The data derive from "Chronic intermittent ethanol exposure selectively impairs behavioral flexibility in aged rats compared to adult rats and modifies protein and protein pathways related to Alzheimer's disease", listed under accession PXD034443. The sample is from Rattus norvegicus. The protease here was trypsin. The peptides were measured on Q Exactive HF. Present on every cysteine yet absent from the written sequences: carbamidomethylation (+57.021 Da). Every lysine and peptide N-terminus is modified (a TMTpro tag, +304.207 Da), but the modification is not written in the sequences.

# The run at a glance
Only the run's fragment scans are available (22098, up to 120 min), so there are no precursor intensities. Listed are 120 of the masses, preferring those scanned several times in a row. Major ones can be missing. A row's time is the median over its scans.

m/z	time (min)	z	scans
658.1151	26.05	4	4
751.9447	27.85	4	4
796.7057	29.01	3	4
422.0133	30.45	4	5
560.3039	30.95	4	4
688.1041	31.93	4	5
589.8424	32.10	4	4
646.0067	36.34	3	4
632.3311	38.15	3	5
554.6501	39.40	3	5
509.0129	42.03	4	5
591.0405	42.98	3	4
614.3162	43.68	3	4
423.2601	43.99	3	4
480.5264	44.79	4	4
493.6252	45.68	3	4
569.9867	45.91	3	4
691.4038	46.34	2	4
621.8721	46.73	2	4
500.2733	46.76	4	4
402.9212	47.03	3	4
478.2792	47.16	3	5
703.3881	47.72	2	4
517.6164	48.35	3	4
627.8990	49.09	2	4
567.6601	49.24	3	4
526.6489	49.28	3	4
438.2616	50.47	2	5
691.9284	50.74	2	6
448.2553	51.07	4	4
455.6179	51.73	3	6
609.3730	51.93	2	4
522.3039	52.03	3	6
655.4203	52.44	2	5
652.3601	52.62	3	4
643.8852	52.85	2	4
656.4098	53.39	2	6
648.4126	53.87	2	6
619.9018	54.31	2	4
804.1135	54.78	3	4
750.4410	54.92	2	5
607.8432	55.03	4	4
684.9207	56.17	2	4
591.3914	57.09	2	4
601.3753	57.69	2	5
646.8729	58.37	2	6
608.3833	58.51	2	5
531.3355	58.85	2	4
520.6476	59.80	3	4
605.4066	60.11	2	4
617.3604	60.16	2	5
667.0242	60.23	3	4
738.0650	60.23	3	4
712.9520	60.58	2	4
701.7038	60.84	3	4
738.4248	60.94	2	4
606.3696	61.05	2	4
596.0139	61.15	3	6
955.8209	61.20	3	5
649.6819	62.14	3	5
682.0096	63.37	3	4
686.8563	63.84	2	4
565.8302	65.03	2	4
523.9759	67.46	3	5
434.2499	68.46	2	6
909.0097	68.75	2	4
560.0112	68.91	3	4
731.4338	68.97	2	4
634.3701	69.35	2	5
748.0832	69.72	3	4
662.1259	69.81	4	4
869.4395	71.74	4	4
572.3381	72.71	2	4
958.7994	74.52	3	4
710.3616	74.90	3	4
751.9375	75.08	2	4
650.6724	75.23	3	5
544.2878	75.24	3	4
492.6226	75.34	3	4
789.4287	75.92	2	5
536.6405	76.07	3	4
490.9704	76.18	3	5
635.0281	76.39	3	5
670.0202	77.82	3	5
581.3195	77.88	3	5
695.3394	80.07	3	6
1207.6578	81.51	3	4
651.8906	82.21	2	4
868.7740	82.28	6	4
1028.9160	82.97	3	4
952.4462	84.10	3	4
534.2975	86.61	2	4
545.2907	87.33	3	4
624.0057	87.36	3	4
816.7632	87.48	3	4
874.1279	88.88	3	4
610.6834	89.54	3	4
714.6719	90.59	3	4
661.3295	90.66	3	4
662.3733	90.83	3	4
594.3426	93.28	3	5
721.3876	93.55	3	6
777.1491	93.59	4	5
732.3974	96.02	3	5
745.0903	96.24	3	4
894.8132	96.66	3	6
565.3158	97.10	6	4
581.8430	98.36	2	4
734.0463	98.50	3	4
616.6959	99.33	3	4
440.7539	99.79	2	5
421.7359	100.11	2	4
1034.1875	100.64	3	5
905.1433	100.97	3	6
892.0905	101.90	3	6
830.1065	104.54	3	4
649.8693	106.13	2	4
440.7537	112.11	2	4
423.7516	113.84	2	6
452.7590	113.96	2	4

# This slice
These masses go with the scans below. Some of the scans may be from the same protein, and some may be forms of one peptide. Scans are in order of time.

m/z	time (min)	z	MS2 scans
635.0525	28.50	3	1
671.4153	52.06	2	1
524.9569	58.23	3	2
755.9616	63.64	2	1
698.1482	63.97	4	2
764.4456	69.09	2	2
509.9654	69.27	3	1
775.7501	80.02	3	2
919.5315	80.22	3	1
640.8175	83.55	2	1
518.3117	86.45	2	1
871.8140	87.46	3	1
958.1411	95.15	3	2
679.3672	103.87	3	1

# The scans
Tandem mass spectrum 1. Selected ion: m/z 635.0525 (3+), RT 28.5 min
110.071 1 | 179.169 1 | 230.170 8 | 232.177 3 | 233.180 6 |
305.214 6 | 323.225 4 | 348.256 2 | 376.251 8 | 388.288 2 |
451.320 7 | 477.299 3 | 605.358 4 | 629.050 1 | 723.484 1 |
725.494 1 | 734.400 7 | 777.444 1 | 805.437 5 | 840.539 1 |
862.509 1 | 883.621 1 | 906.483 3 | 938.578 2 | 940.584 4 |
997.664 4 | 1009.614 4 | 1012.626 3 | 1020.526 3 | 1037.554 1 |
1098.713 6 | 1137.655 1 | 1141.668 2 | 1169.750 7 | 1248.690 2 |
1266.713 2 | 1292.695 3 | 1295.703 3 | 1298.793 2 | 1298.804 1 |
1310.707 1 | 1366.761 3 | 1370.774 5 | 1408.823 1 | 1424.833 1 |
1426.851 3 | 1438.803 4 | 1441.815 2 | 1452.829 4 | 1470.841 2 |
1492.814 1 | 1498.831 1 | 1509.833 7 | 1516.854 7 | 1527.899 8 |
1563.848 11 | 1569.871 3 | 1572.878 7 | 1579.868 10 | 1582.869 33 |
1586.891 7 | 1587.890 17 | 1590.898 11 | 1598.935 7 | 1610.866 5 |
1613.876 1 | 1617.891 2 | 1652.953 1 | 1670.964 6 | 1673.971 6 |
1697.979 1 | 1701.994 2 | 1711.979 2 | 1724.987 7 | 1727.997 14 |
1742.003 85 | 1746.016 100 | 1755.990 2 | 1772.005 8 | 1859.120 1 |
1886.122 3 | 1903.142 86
Hits: {"ATQEATNKK": "probable"}
Fragment annotation: 305.214 -> cleaved tag | 348.256 -> a_1 | 376.251 -> b_1 | 451.320 -> y_1 | 477.299 -> b_2 | 605.358 -> b_3 | 629.050 -> p-H2O+++ | 734.400 -> b_4 | 777.444 -> a_5 | 805.437 -> b_5 | 883.621 -> y_2 | 906.483 -> b_6 | 997.664 -> y_3 | 1020.526 -> b_7 | 1098.713 -> y_4 | 1169.750 -> y_5 | 1298.793 -> y_6 | 1424.833 -> a_8 | 1426.851 -> y_7 | 1452.829 -> b_8 | 1527.899 -> y_8 | 1903.142 -> p

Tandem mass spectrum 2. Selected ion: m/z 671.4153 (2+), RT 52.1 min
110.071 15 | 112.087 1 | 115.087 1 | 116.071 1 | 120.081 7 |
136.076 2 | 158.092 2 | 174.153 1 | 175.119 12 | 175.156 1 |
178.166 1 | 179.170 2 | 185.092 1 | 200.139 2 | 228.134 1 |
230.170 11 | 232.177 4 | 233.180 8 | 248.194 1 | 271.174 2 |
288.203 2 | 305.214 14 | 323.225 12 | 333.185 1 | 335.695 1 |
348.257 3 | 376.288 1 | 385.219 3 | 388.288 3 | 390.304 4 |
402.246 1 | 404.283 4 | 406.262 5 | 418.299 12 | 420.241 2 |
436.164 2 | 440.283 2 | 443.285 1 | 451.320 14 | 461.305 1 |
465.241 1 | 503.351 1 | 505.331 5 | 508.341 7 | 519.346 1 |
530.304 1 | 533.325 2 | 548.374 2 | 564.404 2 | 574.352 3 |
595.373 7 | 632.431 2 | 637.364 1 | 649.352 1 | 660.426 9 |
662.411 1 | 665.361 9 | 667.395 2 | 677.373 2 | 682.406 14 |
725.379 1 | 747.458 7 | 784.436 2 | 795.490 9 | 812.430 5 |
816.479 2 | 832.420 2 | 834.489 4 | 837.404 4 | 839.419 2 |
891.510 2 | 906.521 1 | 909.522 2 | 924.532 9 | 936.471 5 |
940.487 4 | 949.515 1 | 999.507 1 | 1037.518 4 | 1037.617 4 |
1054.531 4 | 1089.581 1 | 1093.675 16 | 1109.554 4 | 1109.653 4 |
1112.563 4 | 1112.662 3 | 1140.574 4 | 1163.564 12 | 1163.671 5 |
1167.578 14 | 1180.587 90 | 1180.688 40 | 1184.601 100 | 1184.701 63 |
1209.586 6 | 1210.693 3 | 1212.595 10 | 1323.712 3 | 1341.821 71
Hits: {"LEISSGK": "probable"}
Fragment annotation: 305.214 -> cleaved tag | 390.304 -> a_1 | 418.299 -> b_1 | 451.320 -> y_1 | 508.341 -> y_2 | 519.346 -> a_2 | 595.373 -> y_3 | 632.431 -> a_3 | 660.426 -> b_3 | 662.411 -> p-H2O++ | 682.406 -> y_4 | 747.458 -> b_4 | 795.490 -> y_5 | 816.479 -> b_5-H2O | 834.489 -> b_5 | 891.510 -> b_6 | 906.521 -> y_6-H2O | 924.532 -> y_6 | 1341.821 -> p

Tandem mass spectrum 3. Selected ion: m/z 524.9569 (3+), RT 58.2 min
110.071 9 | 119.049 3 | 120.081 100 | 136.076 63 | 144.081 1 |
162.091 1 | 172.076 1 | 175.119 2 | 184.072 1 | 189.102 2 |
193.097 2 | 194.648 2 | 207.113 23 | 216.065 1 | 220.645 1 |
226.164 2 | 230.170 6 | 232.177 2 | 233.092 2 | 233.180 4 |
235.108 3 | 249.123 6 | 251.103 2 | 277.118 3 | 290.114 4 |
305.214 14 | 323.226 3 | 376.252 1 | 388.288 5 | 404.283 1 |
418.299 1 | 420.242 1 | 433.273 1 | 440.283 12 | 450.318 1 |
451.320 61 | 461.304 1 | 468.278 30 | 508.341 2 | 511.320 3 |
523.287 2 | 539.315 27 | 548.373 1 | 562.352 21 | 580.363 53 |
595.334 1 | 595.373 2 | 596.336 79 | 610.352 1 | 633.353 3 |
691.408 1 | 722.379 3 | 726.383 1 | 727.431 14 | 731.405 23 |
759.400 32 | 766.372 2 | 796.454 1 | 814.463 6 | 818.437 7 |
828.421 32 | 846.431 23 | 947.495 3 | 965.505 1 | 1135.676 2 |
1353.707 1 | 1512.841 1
Hits: {"YAGYSFEK": "confident"}
Fragment annotation: 120.081 -> immonium F | 136.076 -> immonium Y | 207.113 -> int(SF-CO) | 226.164 -> y_1++ | 233.092 -> int(YS-H2O) | 235.108 -> int(SF) | 249.123 -> int(FE-CO) | 251.103 -> int(YS) | 277.118 -> int(FE) | 305.214 -> cleaved tag | 440.283 -> a_1 | 451.320 -> y_1 | 468.278 -> b_1 | 511.320 -> a_2 | 539.315 -> b_2 | 562.352 -> y_2-H2O | 580.363 -> y_2 | 596.336 -> b_3 | 727.431 -> y_3 | 731.405 -> a_4 | 759.400 -> b_4 | 796.454 -> y_4-H2O | 814.463 -> y_4 | 818.437 -> a_5 | 828.421 -> b_5-H2O | 846.431 -> b_5

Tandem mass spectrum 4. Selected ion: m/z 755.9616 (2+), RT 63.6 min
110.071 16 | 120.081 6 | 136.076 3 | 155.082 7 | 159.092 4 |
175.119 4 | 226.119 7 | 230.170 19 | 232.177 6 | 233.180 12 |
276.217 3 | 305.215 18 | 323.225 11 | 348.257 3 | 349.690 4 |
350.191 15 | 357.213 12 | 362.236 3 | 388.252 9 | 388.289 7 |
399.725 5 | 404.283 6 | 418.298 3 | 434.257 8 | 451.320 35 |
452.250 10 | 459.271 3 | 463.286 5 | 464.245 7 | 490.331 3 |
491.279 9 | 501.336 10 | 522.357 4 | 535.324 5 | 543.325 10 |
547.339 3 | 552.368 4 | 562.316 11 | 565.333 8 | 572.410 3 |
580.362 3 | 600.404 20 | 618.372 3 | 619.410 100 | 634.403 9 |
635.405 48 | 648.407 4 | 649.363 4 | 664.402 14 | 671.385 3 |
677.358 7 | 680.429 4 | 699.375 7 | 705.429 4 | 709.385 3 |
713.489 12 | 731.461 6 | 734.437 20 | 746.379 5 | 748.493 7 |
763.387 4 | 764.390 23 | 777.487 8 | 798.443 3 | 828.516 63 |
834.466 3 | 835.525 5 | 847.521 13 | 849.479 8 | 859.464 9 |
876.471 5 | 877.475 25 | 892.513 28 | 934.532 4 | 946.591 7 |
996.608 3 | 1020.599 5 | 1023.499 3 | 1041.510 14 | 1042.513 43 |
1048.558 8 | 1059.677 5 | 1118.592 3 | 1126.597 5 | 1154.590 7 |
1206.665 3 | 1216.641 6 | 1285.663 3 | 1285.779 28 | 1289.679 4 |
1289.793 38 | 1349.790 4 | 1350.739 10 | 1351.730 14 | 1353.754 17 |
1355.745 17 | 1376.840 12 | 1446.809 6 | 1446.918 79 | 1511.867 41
Hits: {"M[+15.9949]LVIDPAK": "confident"}
Fragment annotation: 305.215 -> cleaved tag | 451.320 -> y_1 | 452.250 -> b_1 | 501.336 -> b_2-CH4SO | 522.357 -> y_2 | 565.333 -> b_2 | 600.404 -> b_3-CH4SO | 619.410 -> y_3 | 664.402 -> b_3 | 713.489 -> b_4-CH4SO | 734.437 -> y_4 | 777.487 -> b_4 | 828.516 -> b_5-CH4SO | 847.521 -> y_5 | 892.513 -> b_5 | 946.591 -> y_6 | 996.608 -> b_7-CH4SO | 1059.677 -> y_7

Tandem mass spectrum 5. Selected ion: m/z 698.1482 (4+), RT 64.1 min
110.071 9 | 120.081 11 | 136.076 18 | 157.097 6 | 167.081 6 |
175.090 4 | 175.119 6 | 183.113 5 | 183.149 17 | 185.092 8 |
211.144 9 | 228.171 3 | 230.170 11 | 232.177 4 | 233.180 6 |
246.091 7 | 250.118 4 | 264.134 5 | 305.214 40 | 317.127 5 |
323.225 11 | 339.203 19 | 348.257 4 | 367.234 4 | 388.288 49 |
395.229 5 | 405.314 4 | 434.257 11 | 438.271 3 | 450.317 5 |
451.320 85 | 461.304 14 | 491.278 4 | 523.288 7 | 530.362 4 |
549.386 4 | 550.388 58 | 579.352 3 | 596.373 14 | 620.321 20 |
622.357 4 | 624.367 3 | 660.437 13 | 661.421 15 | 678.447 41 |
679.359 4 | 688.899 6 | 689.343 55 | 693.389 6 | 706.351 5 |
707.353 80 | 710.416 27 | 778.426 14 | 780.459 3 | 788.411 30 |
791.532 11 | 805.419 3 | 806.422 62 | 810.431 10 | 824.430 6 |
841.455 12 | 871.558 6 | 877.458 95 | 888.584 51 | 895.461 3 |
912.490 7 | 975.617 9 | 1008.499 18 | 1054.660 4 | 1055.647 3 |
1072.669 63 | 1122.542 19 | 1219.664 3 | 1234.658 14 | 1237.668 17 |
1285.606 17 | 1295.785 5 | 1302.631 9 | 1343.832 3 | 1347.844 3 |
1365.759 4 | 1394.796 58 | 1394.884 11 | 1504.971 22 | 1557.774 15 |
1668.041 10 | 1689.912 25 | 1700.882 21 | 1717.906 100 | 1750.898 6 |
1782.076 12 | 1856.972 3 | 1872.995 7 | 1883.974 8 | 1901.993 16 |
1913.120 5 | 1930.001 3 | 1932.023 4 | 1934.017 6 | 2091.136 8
Hits: {"EGESVAMNYKPSPLQVK": "confident"}
Fragment annotation: 136.076 -> immonium Y | 157.097 -> int(PS-CO) | 167.081 -> int(PS-H2O) | 183.149 -> int(PL-CO) | 185.092 -> int(PS) | 211.144 -> int(PL) | 246.091 -> int(MN) | 305.214 -> cleaved tag | 317.127 -> int(AMN) | 339.203 -> int(PLQ) | 395.229 -> int(PSPL) | 434.257 -> b_1 | 438.271 -> int(PLQV) | 451.320 -> y_1 | 491.278 -> b_2 | 523.288 -> int(PSPLQ) | 530.362 -> int(KP) | 550.388 -> y_2 | 596.373 -> int(YK) | 620.321 -> b_3 | 622.357 -> int(PSPLQV) | 660.437 -> y_3-H2O | 661.421 -> y_3-NH3 | 678.447 -> y_3 | 679.359 -> a_4 | 689.343 -> b_4-H2O | 707.353 -> b_4 | 710.416 -> int(NYK) | 778.426 -> a_5 | 780.459 -> int(YKPS) | 788.411 -> b_5-H2O | 791.532 -> y_4 | 806.422 -> b_5 | 841.455 -> int(MNYK) | 871.558 -> y_5-NH3 | 877.458 -> b_6 | 888.584 -> y_5 | 975.617 -> y_6 | 1008.499 -> b_7 | 1054.660 -> y_7-H2O | 1055.647 -> y_7-NH3 | 1072.669 -> y_7 | 1122.542 -> b_8 | 1285.606 -> b_9 | 1504.971 -> y_8 | 1668.041 -> y_9 | 1689.912 -> a_10 | 1700.882 -> b_10-NH3 | 1717.906 -> b_10 | 1782.076 -> y_10 | 1883.974 -> b_12-H2O | 1901.993 -> b_12 | 1913.120 -> y_11

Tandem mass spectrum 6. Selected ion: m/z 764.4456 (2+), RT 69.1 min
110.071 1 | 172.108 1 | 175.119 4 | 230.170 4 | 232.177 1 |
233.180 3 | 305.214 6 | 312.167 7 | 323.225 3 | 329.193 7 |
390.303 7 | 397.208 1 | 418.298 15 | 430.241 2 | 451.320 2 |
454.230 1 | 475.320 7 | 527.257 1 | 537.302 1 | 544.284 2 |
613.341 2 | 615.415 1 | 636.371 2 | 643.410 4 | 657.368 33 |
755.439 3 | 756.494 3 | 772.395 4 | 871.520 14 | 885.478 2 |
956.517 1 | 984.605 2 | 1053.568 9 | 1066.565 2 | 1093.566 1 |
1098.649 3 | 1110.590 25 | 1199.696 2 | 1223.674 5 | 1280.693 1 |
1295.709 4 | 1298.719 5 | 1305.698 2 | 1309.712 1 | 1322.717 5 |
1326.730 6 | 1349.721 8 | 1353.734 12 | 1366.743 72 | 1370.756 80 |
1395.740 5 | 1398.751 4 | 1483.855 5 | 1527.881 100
Hits: {"LGPALDLNTPGR": "confident"}
Fragment annotation: 175.119 -> y_1 | 305.214 -> cleaved tag | 312.167 -> y_3-NH3 | 329.193 -> y_3 | 390.303 -> a_1 | 397.208 -> int(PALD) | 418.298 -> b_1 | 430.241 -> y_4 | 475.320 -> b_2 | 527.257 -> y_5-NH3 | 544.284 -> y_5 | 615.415 -> a_4 | 643.410 -> b_4 | 657.368 -> y_6 | 755.439 -> p-H2O++ | 756.494 -> b_5 | 772.395 -> y_7 | 871.520 -> b_6 | 885.478 -> y_8 | 956.517 -> y_9 | 984.605 -> b_7 | 1053.568 -> y_10 | 1093.566 -> y_11-NH3 | 1098.649 -> b_8 | 1110.590 -> y_11 | 1199.696 -> b_9 | 1527.881 -> p

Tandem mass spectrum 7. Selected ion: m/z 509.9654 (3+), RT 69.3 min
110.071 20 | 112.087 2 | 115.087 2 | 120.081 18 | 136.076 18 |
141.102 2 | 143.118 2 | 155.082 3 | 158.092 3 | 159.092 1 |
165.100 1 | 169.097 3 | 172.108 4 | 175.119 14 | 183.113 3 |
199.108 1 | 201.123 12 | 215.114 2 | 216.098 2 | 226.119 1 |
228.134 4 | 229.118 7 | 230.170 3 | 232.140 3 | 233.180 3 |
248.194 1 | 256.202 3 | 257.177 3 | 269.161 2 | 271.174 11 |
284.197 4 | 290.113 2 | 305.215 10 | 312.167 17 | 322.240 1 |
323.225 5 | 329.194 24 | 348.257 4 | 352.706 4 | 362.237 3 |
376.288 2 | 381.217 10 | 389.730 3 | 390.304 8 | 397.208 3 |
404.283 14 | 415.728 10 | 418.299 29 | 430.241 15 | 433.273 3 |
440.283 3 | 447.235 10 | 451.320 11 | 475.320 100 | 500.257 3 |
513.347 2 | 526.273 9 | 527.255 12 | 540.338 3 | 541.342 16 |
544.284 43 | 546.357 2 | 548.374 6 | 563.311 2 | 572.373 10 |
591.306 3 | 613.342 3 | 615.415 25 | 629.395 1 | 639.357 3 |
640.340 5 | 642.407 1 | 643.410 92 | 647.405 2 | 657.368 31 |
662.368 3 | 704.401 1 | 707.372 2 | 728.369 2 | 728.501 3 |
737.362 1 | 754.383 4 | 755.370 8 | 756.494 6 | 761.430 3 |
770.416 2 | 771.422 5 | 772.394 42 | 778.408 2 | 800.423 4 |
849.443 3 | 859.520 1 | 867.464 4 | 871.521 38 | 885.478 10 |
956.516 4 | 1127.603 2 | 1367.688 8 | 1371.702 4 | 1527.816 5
The same neutral mass as scan 6, in a different charge state and at about the same time. Recurring here: scan 6's y_1, y_3, y_4, y_5, y_6, y_7, y_8 and y_9.
Hits: {"LGPALDLNTPGR": "confident"}
Fragment annotation: 112.087 -> immonium R-NH3 | 141.102 -> int(PA-CO) | 155.082 -> int(GP) | 158.092 -> y_1-NH3 | 165.100 -> y_3++ | 169.097 -> int(PA) | 175.119 -> y_1 | 199.108 -> int(TP) | 201.123 -> int(LD-CO) | 215.114 -> y_2-NH3 | 216.098 -> int(NT) | 226.119 -> int(GPA) | 228.134 -> int(LN) | 229.118 -> int(LD) | 232.140 -> y_2 | 305.215 -> cleaved tag | 312.167 -> y_3-NH3 | 329.194 -> y_3 | 390.304 -> a_1 | 397.208 -> int(PALD) | 418.299 -> b_1 | 430.241 -> y_4 | 475.320 -> b_2 | 526.273 -> y_5-H2O | 527.255 -> y_5-NH3 | 544.284 -> y_5 | 572.373 -> b_3 | 615.415 -> a_4 | 639.357 -> y_6-H2O | 640.340 -> y_6-NH3 | 643.410 -> b_4 | 657.368 -> y_6 | 728.501 -> a_5 | 754.383 -> y_7-H2O | 755.370 -> y_7-NH3 | 756.494 -> b_5 | 772.394 -> y_7 | 867.464 -> y_8-H2O | 871.521 -> b_6 | 885.478 -> y_8 | 956.516 -> y_9

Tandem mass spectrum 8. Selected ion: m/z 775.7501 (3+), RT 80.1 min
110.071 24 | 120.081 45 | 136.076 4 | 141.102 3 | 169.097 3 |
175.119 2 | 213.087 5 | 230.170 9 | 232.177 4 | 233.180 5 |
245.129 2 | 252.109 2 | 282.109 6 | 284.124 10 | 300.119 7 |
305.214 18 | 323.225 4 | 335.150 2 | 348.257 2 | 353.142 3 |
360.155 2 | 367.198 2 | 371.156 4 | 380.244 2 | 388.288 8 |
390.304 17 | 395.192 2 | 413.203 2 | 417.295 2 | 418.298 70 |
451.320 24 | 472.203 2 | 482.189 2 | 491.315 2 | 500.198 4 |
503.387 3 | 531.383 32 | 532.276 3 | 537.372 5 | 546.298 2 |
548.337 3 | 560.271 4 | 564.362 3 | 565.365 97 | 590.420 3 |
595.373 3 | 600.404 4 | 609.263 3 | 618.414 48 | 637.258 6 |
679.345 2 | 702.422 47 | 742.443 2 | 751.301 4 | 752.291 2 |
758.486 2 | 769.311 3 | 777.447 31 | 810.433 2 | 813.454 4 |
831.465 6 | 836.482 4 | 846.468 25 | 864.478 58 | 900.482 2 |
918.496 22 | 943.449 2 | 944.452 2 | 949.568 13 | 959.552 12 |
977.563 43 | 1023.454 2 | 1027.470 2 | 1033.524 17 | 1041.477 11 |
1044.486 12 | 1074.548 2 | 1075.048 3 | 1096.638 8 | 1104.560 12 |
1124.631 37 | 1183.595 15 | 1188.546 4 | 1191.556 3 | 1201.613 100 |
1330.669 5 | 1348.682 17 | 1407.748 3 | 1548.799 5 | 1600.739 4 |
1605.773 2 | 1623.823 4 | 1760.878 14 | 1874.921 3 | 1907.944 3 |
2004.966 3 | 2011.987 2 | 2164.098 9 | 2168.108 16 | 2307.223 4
Hits: {"LFPDSLFPADSEHNK": "confident"}
Fragment annotation: 110.071 -> immonium H | 120.081 -> immonium F | 141.102 -> int(PA-CO) | 169.097 -> int(PA) | 213.087 -> int(PD) | 245.129 -> int(FP) | 252.109 -> int(HN) | 282.109 -> int(PDS-H2O) | 284.124 -> int(PAD) | 300.119 -> int(PDS) | 305.214 -> cleaved tag | 360.155 -> int(FPD) | 371.156 -> int(PADS) | 390.304 -> a_1 | 413.203 -> int(PDSL) | 418.298 -> b_1 | 451.320 -> y_1 | 500.198 -> int(PADSE) | 537.372 -> a_2 | 548.337 -> y_2-NH3 | 560.271 -> int(PDSLF) | 565.365 -> b_2 | 637.258 -> int(PADSEH) | 702.422 -> y_3 | 777.447 -> b_4 | 813.454 -> y_4-H2O | 831.465 -> y_4 | 836.482 -> a_5 | 846.468 -> b_5-H2O | 864.478 -> b_5 | 900.482 -> y_5-H2O | 918.496 -> y_5 | 949.568 -> a_6 | 959.552 -> b_6-H2O | 977.563 -> b_6 | 1033.524 -> y_6 | 1096.638 -> a_7 | 1104.560 -> y_7 | 1124.631 -> b_7 | 1183.595 -> y_8-H2O | 1201.613 -> y_8 | 1330.669 -> y_9-H2O | 1348.682 -> y_9 | 1407.748 -> b_10 | 1548.799 -> y_11 | 1623.823 -> b_12 | 1760.878 -> b_13 | 1874.921 -> b_14 | 1907.944 -> y_14

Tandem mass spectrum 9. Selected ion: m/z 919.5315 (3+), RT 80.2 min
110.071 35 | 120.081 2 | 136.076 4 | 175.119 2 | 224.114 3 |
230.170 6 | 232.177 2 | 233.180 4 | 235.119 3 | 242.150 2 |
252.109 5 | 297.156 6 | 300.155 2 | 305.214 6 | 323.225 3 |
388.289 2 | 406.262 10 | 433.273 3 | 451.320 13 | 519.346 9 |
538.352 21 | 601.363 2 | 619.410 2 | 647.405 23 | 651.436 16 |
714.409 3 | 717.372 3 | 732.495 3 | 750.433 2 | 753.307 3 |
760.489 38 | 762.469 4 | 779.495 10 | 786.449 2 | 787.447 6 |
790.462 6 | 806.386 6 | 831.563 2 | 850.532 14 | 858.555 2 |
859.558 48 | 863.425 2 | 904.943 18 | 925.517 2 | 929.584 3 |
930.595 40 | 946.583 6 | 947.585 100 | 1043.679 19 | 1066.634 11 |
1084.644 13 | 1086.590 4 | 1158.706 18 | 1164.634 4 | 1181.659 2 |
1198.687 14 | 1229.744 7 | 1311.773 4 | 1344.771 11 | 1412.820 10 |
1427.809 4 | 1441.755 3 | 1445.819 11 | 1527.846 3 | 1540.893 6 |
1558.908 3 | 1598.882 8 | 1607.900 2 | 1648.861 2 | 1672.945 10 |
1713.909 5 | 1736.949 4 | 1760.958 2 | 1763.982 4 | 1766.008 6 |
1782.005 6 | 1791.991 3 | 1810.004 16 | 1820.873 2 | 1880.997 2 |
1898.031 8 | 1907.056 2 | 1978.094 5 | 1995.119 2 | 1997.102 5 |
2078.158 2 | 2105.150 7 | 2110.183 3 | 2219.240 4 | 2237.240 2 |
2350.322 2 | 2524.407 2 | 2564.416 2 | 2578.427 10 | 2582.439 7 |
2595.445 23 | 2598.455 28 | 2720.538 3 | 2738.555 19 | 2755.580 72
Hits: {"TLQLVALDADTINHPAQLSK": "confident"}
Fragment annotation: 110.071 -> immonium H | 224.114 -> int(NH-CO) | 235.119 -> int(HP) | 242.150 -> int(LQ) | 252.109 -> int(NH) | 297.156 -> int(PAQ) | 300.155 -> int(ALD) | 305.214 -> cleaved tag | 406.262 -> b_1 | 451.320 -> y_1 | 519.346 -> b_2 | 538.352 -> y_2 | 619.410 -> a_3 | 647.405 -> b_3 | 651.436 -> y_3 | 732.495 -> a_4 | 760.489 -> b_4 | 762.469 -> y_4-NH3 | 779.495 -> y_4 | 831.563 -> a_5 | 850.532 -> y_5 | 859.558 -> b_5 | 930.595 -> b_6 | 947.585 -> y_6 | 1043.679 -> b_7 | 1066.634 -> y_7-H2O | 1084.644 -> y_7 | 1158.706 -> b_8 | 1181.659 -> y_8-NH3 | 1198.687 -> y_8 | 1229.744 -> b_9 | 1311.773 -> y_9 | 1344.771 -> b_10 | 1412.820 -> y_10 | 1427.809 -> b_11-H2O | 1445.819 -> b_11 | 1527.846 -> y_11 | 1540.893 -> b_12-H2O | 1558.908 -> b_12 | 1598.882 -> y_12 | 1672.945 -> b_13 | 1713.909 -> y_13 | 1782.005 -> a_14 | 1791.991 -> b_14-H2O | 1810.004 -> b_14 | 1880.997 -> y_15-NH3 | 1898.031 -> y_15 | 1907.056 -> b_15 | 1978.094 -> b_16 | 1997.102 -> y_16 | 2110.183 -> y_17 | 2219.240 -> b_18

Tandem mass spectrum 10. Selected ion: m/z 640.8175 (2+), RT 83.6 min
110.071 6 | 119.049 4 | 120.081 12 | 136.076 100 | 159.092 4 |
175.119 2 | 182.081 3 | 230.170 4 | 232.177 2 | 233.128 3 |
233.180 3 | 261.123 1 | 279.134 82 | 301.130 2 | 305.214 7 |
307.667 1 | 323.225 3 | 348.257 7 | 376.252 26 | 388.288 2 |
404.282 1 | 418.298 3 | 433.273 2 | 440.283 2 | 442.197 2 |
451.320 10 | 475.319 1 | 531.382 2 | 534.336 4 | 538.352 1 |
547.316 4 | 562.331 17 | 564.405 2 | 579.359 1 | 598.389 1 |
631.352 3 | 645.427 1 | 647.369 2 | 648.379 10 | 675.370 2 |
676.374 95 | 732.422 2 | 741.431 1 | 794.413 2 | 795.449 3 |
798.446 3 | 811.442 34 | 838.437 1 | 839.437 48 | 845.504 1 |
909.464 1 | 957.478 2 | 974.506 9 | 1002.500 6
Hits: {"AWNYYPY": "confident"}
Fragment annotation: 136.076 -> immonium Y | 159.092 -> immonium W | 182.081 -> y_1 | 261.123 -> y_2-H2O | 279.134 -> y_2 | 301.130 -> int(WN) | 305.214 -> cleaved tag | 348.257 -> a_1 | 376.252 -> b_1 | 442.197 -> y_3 | 534.336 -> a_2 | 562.331 -> b_2 | 648.379 -> a_3 | 676.374 -> b_3 | 811.442 -> a_4 | 839.437 -> b_4 | 974.506 -> a_5 | 1002.500 -> b_5

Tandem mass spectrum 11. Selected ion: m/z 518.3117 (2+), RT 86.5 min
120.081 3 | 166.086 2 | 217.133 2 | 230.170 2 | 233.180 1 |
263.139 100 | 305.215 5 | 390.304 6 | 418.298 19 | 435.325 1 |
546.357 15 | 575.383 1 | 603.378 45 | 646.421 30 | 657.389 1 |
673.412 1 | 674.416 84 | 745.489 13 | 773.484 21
Hits: {"LQGAVPF": "confident"}
Fragment annotation: 120.081 -> immonium F | 166.086 -> y_1 | 263.139 -> y_2 | 305.215 -> cleaved tag | 390.304 -> a_1 | 418.298 -> b_1 | 546.357 -> b_2 | 575.383 -> a_3 | 603.378 -> b_3 | 646.421 -> a_4 | 657.389 -> b_4-NH3 | 674.416 -> b_4 | 745.489 -> a_5 | 773.484 -> b_5

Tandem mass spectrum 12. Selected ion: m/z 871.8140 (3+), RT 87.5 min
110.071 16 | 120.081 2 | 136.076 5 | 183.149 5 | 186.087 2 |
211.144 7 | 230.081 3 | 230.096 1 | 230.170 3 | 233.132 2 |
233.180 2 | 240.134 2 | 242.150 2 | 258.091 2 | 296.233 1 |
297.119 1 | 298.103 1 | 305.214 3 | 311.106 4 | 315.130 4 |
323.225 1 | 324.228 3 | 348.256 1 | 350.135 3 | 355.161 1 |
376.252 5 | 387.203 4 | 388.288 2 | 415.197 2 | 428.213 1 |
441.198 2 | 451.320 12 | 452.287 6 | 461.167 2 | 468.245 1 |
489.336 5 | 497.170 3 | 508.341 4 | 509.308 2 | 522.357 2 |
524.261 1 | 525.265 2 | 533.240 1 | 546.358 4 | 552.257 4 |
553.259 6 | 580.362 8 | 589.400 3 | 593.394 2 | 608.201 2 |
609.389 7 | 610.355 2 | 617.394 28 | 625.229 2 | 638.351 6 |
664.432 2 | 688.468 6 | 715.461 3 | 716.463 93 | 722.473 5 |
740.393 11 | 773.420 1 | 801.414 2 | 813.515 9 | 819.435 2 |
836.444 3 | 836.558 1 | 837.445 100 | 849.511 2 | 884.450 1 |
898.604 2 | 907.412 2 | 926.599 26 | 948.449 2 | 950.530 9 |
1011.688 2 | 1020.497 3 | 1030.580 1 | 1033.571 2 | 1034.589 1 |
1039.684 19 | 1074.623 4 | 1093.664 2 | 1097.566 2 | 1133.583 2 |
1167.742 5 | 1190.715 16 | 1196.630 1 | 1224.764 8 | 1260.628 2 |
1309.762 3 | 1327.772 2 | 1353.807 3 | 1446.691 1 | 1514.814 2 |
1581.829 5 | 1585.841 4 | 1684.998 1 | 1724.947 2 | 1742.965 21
Hits: {"AIGAVPLIQGEYM[+15.9949]IPCEK": "confident"}
Fragment annotation: 136.076 -> immonium Y | 183.149 -> int(PL-CO) | 186.087 -> int(QG) | 211.144 -> int(PL) | 230.096 -> int(PC-CO) | 242.150 -> int(IQ) | 258.091 -> int(PC) | 297.119 -> int(QGE-H2O) | 305.214 -> cleaved tag | 311.106 -> int(YM[+15.9949]) | 315.130 -> int(QGE) | 324.228 -> int(PLI) | 348.256 -> a_1 | 350.135 -> int(GEY) | 376.252 -> b_1 | 428.213 -> int(IQGE) | 451.320 -> y_1 | 452.287 -> int(PLIQ) | 489.336 -> b_2 | 497.170 -> int(GEYM[+15.9949]) | 509.308 -> int(PLIQG) | 546.358 -> b_3 | 580.362 -> y_2 | 589.400 -> a_4 | 617.394 -> b_4 | 638.351 -> int(PLIQGE) | 688.468 -> a_5 | 716.463 -> b_5 | 740.393 -> y_3 | 813.515 -> b_6 | 819.435 -> y_4-H2O | 837.445 -> y_4 | 898.604 -> a_7 | 926.599 -> b_7 | 950.530 -> y_5 | 1011.688 -> a_8 | 1033.571 -> y_6-CH4SO | 1039.684 -> b_8 | 1097.566 -> y_6 | 1167.742 -> b_9 | 1196.630 -> y_7-CH4SO | 1224.764 -> b_10 | 1260.628 -> y_7 | 1353.807 -> b_11 | 1446.691 -> y_9

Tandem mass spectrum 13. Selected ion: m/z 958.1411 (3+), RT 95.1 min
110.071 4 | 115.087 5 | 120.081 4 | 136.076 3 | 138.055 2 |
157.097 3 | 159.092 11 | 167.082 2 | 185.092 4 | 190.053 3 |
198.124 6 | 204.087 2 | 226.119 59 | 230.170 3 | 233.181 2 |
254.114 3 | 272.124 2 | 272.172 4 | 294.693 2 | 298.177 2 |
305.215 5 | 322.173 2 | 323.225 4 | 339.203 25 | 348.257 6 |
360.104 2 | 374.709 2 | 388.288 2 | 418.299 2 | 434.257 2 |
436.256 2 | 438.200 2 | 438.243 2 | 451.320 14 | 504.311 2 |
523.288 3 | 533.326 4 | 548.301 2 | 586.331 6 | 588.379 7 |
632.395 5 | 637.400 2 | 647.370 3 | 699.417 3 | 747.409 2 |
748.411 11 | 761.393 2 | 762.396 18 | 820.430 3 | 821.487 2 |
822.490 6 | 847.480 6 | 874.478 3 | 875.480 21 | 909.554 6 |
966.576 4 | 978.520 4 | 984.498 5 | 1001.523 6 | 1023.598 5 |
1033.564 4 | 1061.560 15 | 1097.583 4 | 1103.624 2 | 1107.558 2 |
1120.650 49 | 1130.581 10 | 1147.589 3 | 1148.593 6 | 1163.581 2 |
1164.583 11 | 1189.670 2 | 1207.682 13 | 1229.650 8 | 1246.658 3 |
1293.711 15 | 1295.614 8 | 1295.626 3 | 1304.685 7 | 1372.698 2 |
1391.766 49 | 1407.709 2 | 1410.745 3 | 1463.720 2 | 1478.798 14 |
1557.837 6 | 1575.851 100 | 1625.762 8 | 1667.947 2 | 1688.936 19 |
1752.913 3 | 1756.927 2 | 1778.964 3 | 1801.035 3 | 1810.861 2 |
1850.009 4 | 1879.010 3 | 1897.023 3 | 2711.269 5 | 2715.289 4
Hits: {"ENVDLWSVGCIMGEMVCHK": "confident"}
Fragment annotation: 110.071 -> immonium H | 159.092 -> immonium W | 294.693 -> y_2++ | 305.215 -> cleaved tag | 374.709 -> y_3++ | 434.257 -> b_1 | 451.320 -> y_1 | 548.301 -> b_2 | 588.379 -> y_2 | 647.370 -> b_3 | 748.411 -> y_3 | 762.396 -> b_4 | 847.480 -> y_4 | 875.480 -> b_5 | 978.520 -> y_5 | 1033.564 -> a_6 | 1061.560 -> b_6 | 1107.558 -> y_6 | 1130.581 -> b_7-H2O | 1148.593 -> b_7 | 1164.583 -> y_7 | 1229.650 -> b_8-H2O | 1295.626 -> y_8 | 1304.685 -> b_9 | 1625.762 -> y_11

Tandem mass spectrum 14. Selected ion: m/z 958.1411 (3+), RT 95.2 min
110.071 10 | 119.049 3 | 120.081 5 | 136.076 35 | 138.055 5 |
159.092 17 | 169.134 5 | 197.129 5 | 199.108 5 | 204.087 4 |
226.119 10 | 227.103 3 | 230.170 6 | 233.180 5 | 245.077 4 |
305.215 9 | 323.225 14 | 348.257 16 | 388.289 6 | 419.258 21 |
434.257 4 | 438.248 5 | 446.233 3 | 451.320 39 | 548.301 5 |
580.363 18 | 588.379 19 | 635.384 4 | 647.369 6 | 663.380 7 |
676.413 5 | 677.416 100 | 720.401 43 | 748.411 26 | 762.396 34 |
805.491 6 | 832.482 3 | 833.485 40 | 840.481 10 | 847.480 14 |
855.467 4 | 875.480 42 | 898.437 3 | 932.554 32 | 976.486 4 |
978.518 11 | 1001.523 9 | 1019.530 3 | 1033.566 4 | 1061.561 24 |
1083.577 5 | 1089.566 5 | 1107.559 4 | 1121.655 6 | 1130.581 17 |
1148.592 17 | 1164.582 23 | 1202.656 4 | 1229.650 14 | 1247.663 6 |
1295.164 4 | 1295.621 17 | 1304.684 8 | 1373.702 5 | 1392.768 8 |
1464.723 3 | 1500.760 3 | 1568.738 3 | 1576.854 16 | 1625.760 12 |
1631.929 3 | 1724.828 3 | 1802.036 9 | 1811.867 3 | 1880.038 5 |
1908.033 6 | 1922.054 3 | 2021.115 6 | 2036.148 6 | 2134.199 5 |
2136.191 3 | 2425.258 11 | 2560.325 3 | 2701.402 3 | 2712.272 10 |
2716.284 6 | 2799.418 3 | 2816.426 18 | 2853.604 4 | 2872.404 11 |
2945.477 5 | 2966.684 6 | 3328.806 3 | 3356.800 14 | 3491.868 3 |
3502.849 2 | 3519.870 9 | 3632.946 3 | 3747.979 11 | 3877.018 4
The same precursor as scan 13 and at about the same time. Shared peaks include scan 13's y_2, y_3, y_4, y_5, y_6, y_7, y_8 and y_11.
Hits: {"ENVDLWSVGCIMGEMVCHK": "confident"}
Fragment annotation: 110.071 -> immonium H | 159.092 -> immonium W | 305.215 -> cleaved tag | 434.257 -> b_1 | 451.320 -> y_1 | 548.301 -> b_2 | 588.379 -> y_2 | 647.369 -> b_3 | 748.411 -> y_3 | 762.396 -> b_4 | 847.480 -> y_4 | 875.480 -> b_5 | 978.518 -> y_5 | 1033.566 -> a_6 | 1061.561 -> b_6 | 1107.559 -> y_6 | 1130.581 -> b_7-H2O | 1148.592 -> b_7 | 1164.582 -> y_7 | 1229.650 -> b_8-H2O | 1247.663 -> b_8 | 1295.621 -> y_8 | 1304.684 -> b_9 | 1464.723 -> b_10 | 1568.738 -> y_10 | 1625.760 -> y_11 | 1724.828 -> y_12 | 1811.867 -> y_13 | 2872.404 -> p

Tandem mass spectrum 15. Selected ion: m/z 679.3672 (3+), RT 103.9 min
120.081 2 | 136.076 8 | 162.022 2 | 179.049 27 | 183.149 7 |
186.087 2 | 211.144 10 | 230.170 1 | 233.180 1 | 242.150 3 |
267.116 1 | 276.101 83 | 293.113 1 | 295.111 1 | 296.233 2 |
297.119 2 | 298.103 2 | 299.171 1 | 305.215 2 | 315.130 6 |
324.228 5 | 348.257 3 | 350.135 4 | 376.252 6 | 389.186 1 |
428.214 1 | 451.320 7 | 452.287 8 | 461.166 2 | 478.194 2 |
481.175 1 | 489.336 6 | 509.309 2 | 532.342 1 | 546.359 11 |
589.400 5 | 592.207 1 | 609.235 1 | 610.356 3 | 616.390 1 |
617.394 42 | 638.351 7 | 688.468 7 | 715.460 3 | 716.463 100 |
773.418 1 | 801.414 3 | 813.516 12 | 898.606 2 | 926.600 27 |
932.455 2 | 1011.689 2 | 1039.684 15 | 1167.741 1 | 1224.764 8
Compared with scan 12, this peptide measures about 577.34 Da lighter. Recurring here: scan 12's b_3, b_4, b_5, b_6, b_7, b_8, b_9 and b_10.
Hits: {"AIGAVPLIQGEYMIPC": "confident"}
Fragment annotation: 136.076 -> immonium Y | 179.049 -> y_1 | 183.149 -> int(PL-CO) | 186.087 -> int(QG) | 211.144 -> int(PL) | 242.150 -> int(IQ) | 267.116 -> int(YM-CO) | 276.101 -> y_2 | 293.113 -> int(EY) | 295.111 -> int(YM) | 297.119 -> int(QGE-H2O) | 299.171 -> int(IQG) | 305.215 -> cleaved tag | 315.130 -> int(QGE) | 324.228 -> int(PLI) | 348.257 -> a_1 | 350.135 -> int(GEY) | 376.252 -> b_1 | 389.186 -> y_3 | 428.214 -> int(IQGE) | 452.287 -> int(PLIQ) | 478.194 -> int(QGEY) | 481.175 -> int(GEYM) | 489.336 -> b_2 | 509.309 -> int(PLIQG) | 546.359 -> b_3 | 589.400 -> a_4 | 617.394 -> b_4 | 638.351 -> int(PLIQGE) | 688.468 -> a_5 | 716.463 -> b_5 | 813.516 -> b_6 | 898.606 -> a_7 | 926.600 -> b_7 | 1011.689 -> a_8 | 1039.684 -> b_8 | 1167.741 -> b_9 | 1224.764 -> b_10

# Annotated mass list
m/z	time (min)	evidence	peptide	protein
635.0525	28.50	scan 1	ATQEATNKK	Pitpnc1
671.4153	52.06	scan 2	LEISSGK	Pnpt1
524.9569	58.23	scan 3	YAGYSFEK	a variant or close relative of Mapk10
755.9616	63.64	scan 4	M[+15.9949]LVIDPAK	Mapk10
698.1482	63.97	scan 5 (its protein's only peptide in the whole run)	EGESVAMNYKPSPLQVK	Fam219a (rests on one peptide)
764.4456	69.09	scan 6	LGPALDLNTPGR	Faah
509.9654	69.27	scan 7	LGPALDLNTPGR	Faah
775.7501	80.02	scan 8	LFPDSLFPADSEHNK	Mapk10
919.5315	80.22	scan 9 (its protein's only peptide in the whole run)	TLQLVALDADTINHPAQLSK	Cacnb1 (rests on one peptide)
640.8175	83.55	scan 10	AWNYYPY	Pitpnc1
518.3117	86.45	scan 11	LQGAVPF	Faah
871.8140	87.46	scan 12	AIGAVPLIQGEYM[+15.9949]IPCEK	Ctsd
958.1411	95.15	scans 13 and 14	ENVDLWSVGCIMGEMVCHK	a variant or close relative of Mapk10
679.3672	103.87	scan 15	AIGAVPLIQGEYMIPC	Ctsd

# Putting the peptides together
- Scans 1 and 10: 2 peptides of Phosphatidylinositol transfer protein, cytoplasmic 1 (Pitpnc1, A0A8I6A182). These scans cover residues 86-92 and 240-248 of its 332 residues.
- Scans 3, 4, 8, 13 and 14: 4 peptides of Mitogen-activated protein kinase 10 (Mapk10, P49187) or of its close relatives.
- Scans 6, 7 and 11: 2 peptides of Fatty-acid amide hydrolase 1 (Faah, P97612). These scans cover residues 176-182 and 475-486 of its 579 residues.
- Scans 12 and 15: 2 peptides of Cathepsin D (Ctsd, P24268). These scans cover residues 309-326 of its 407 residues.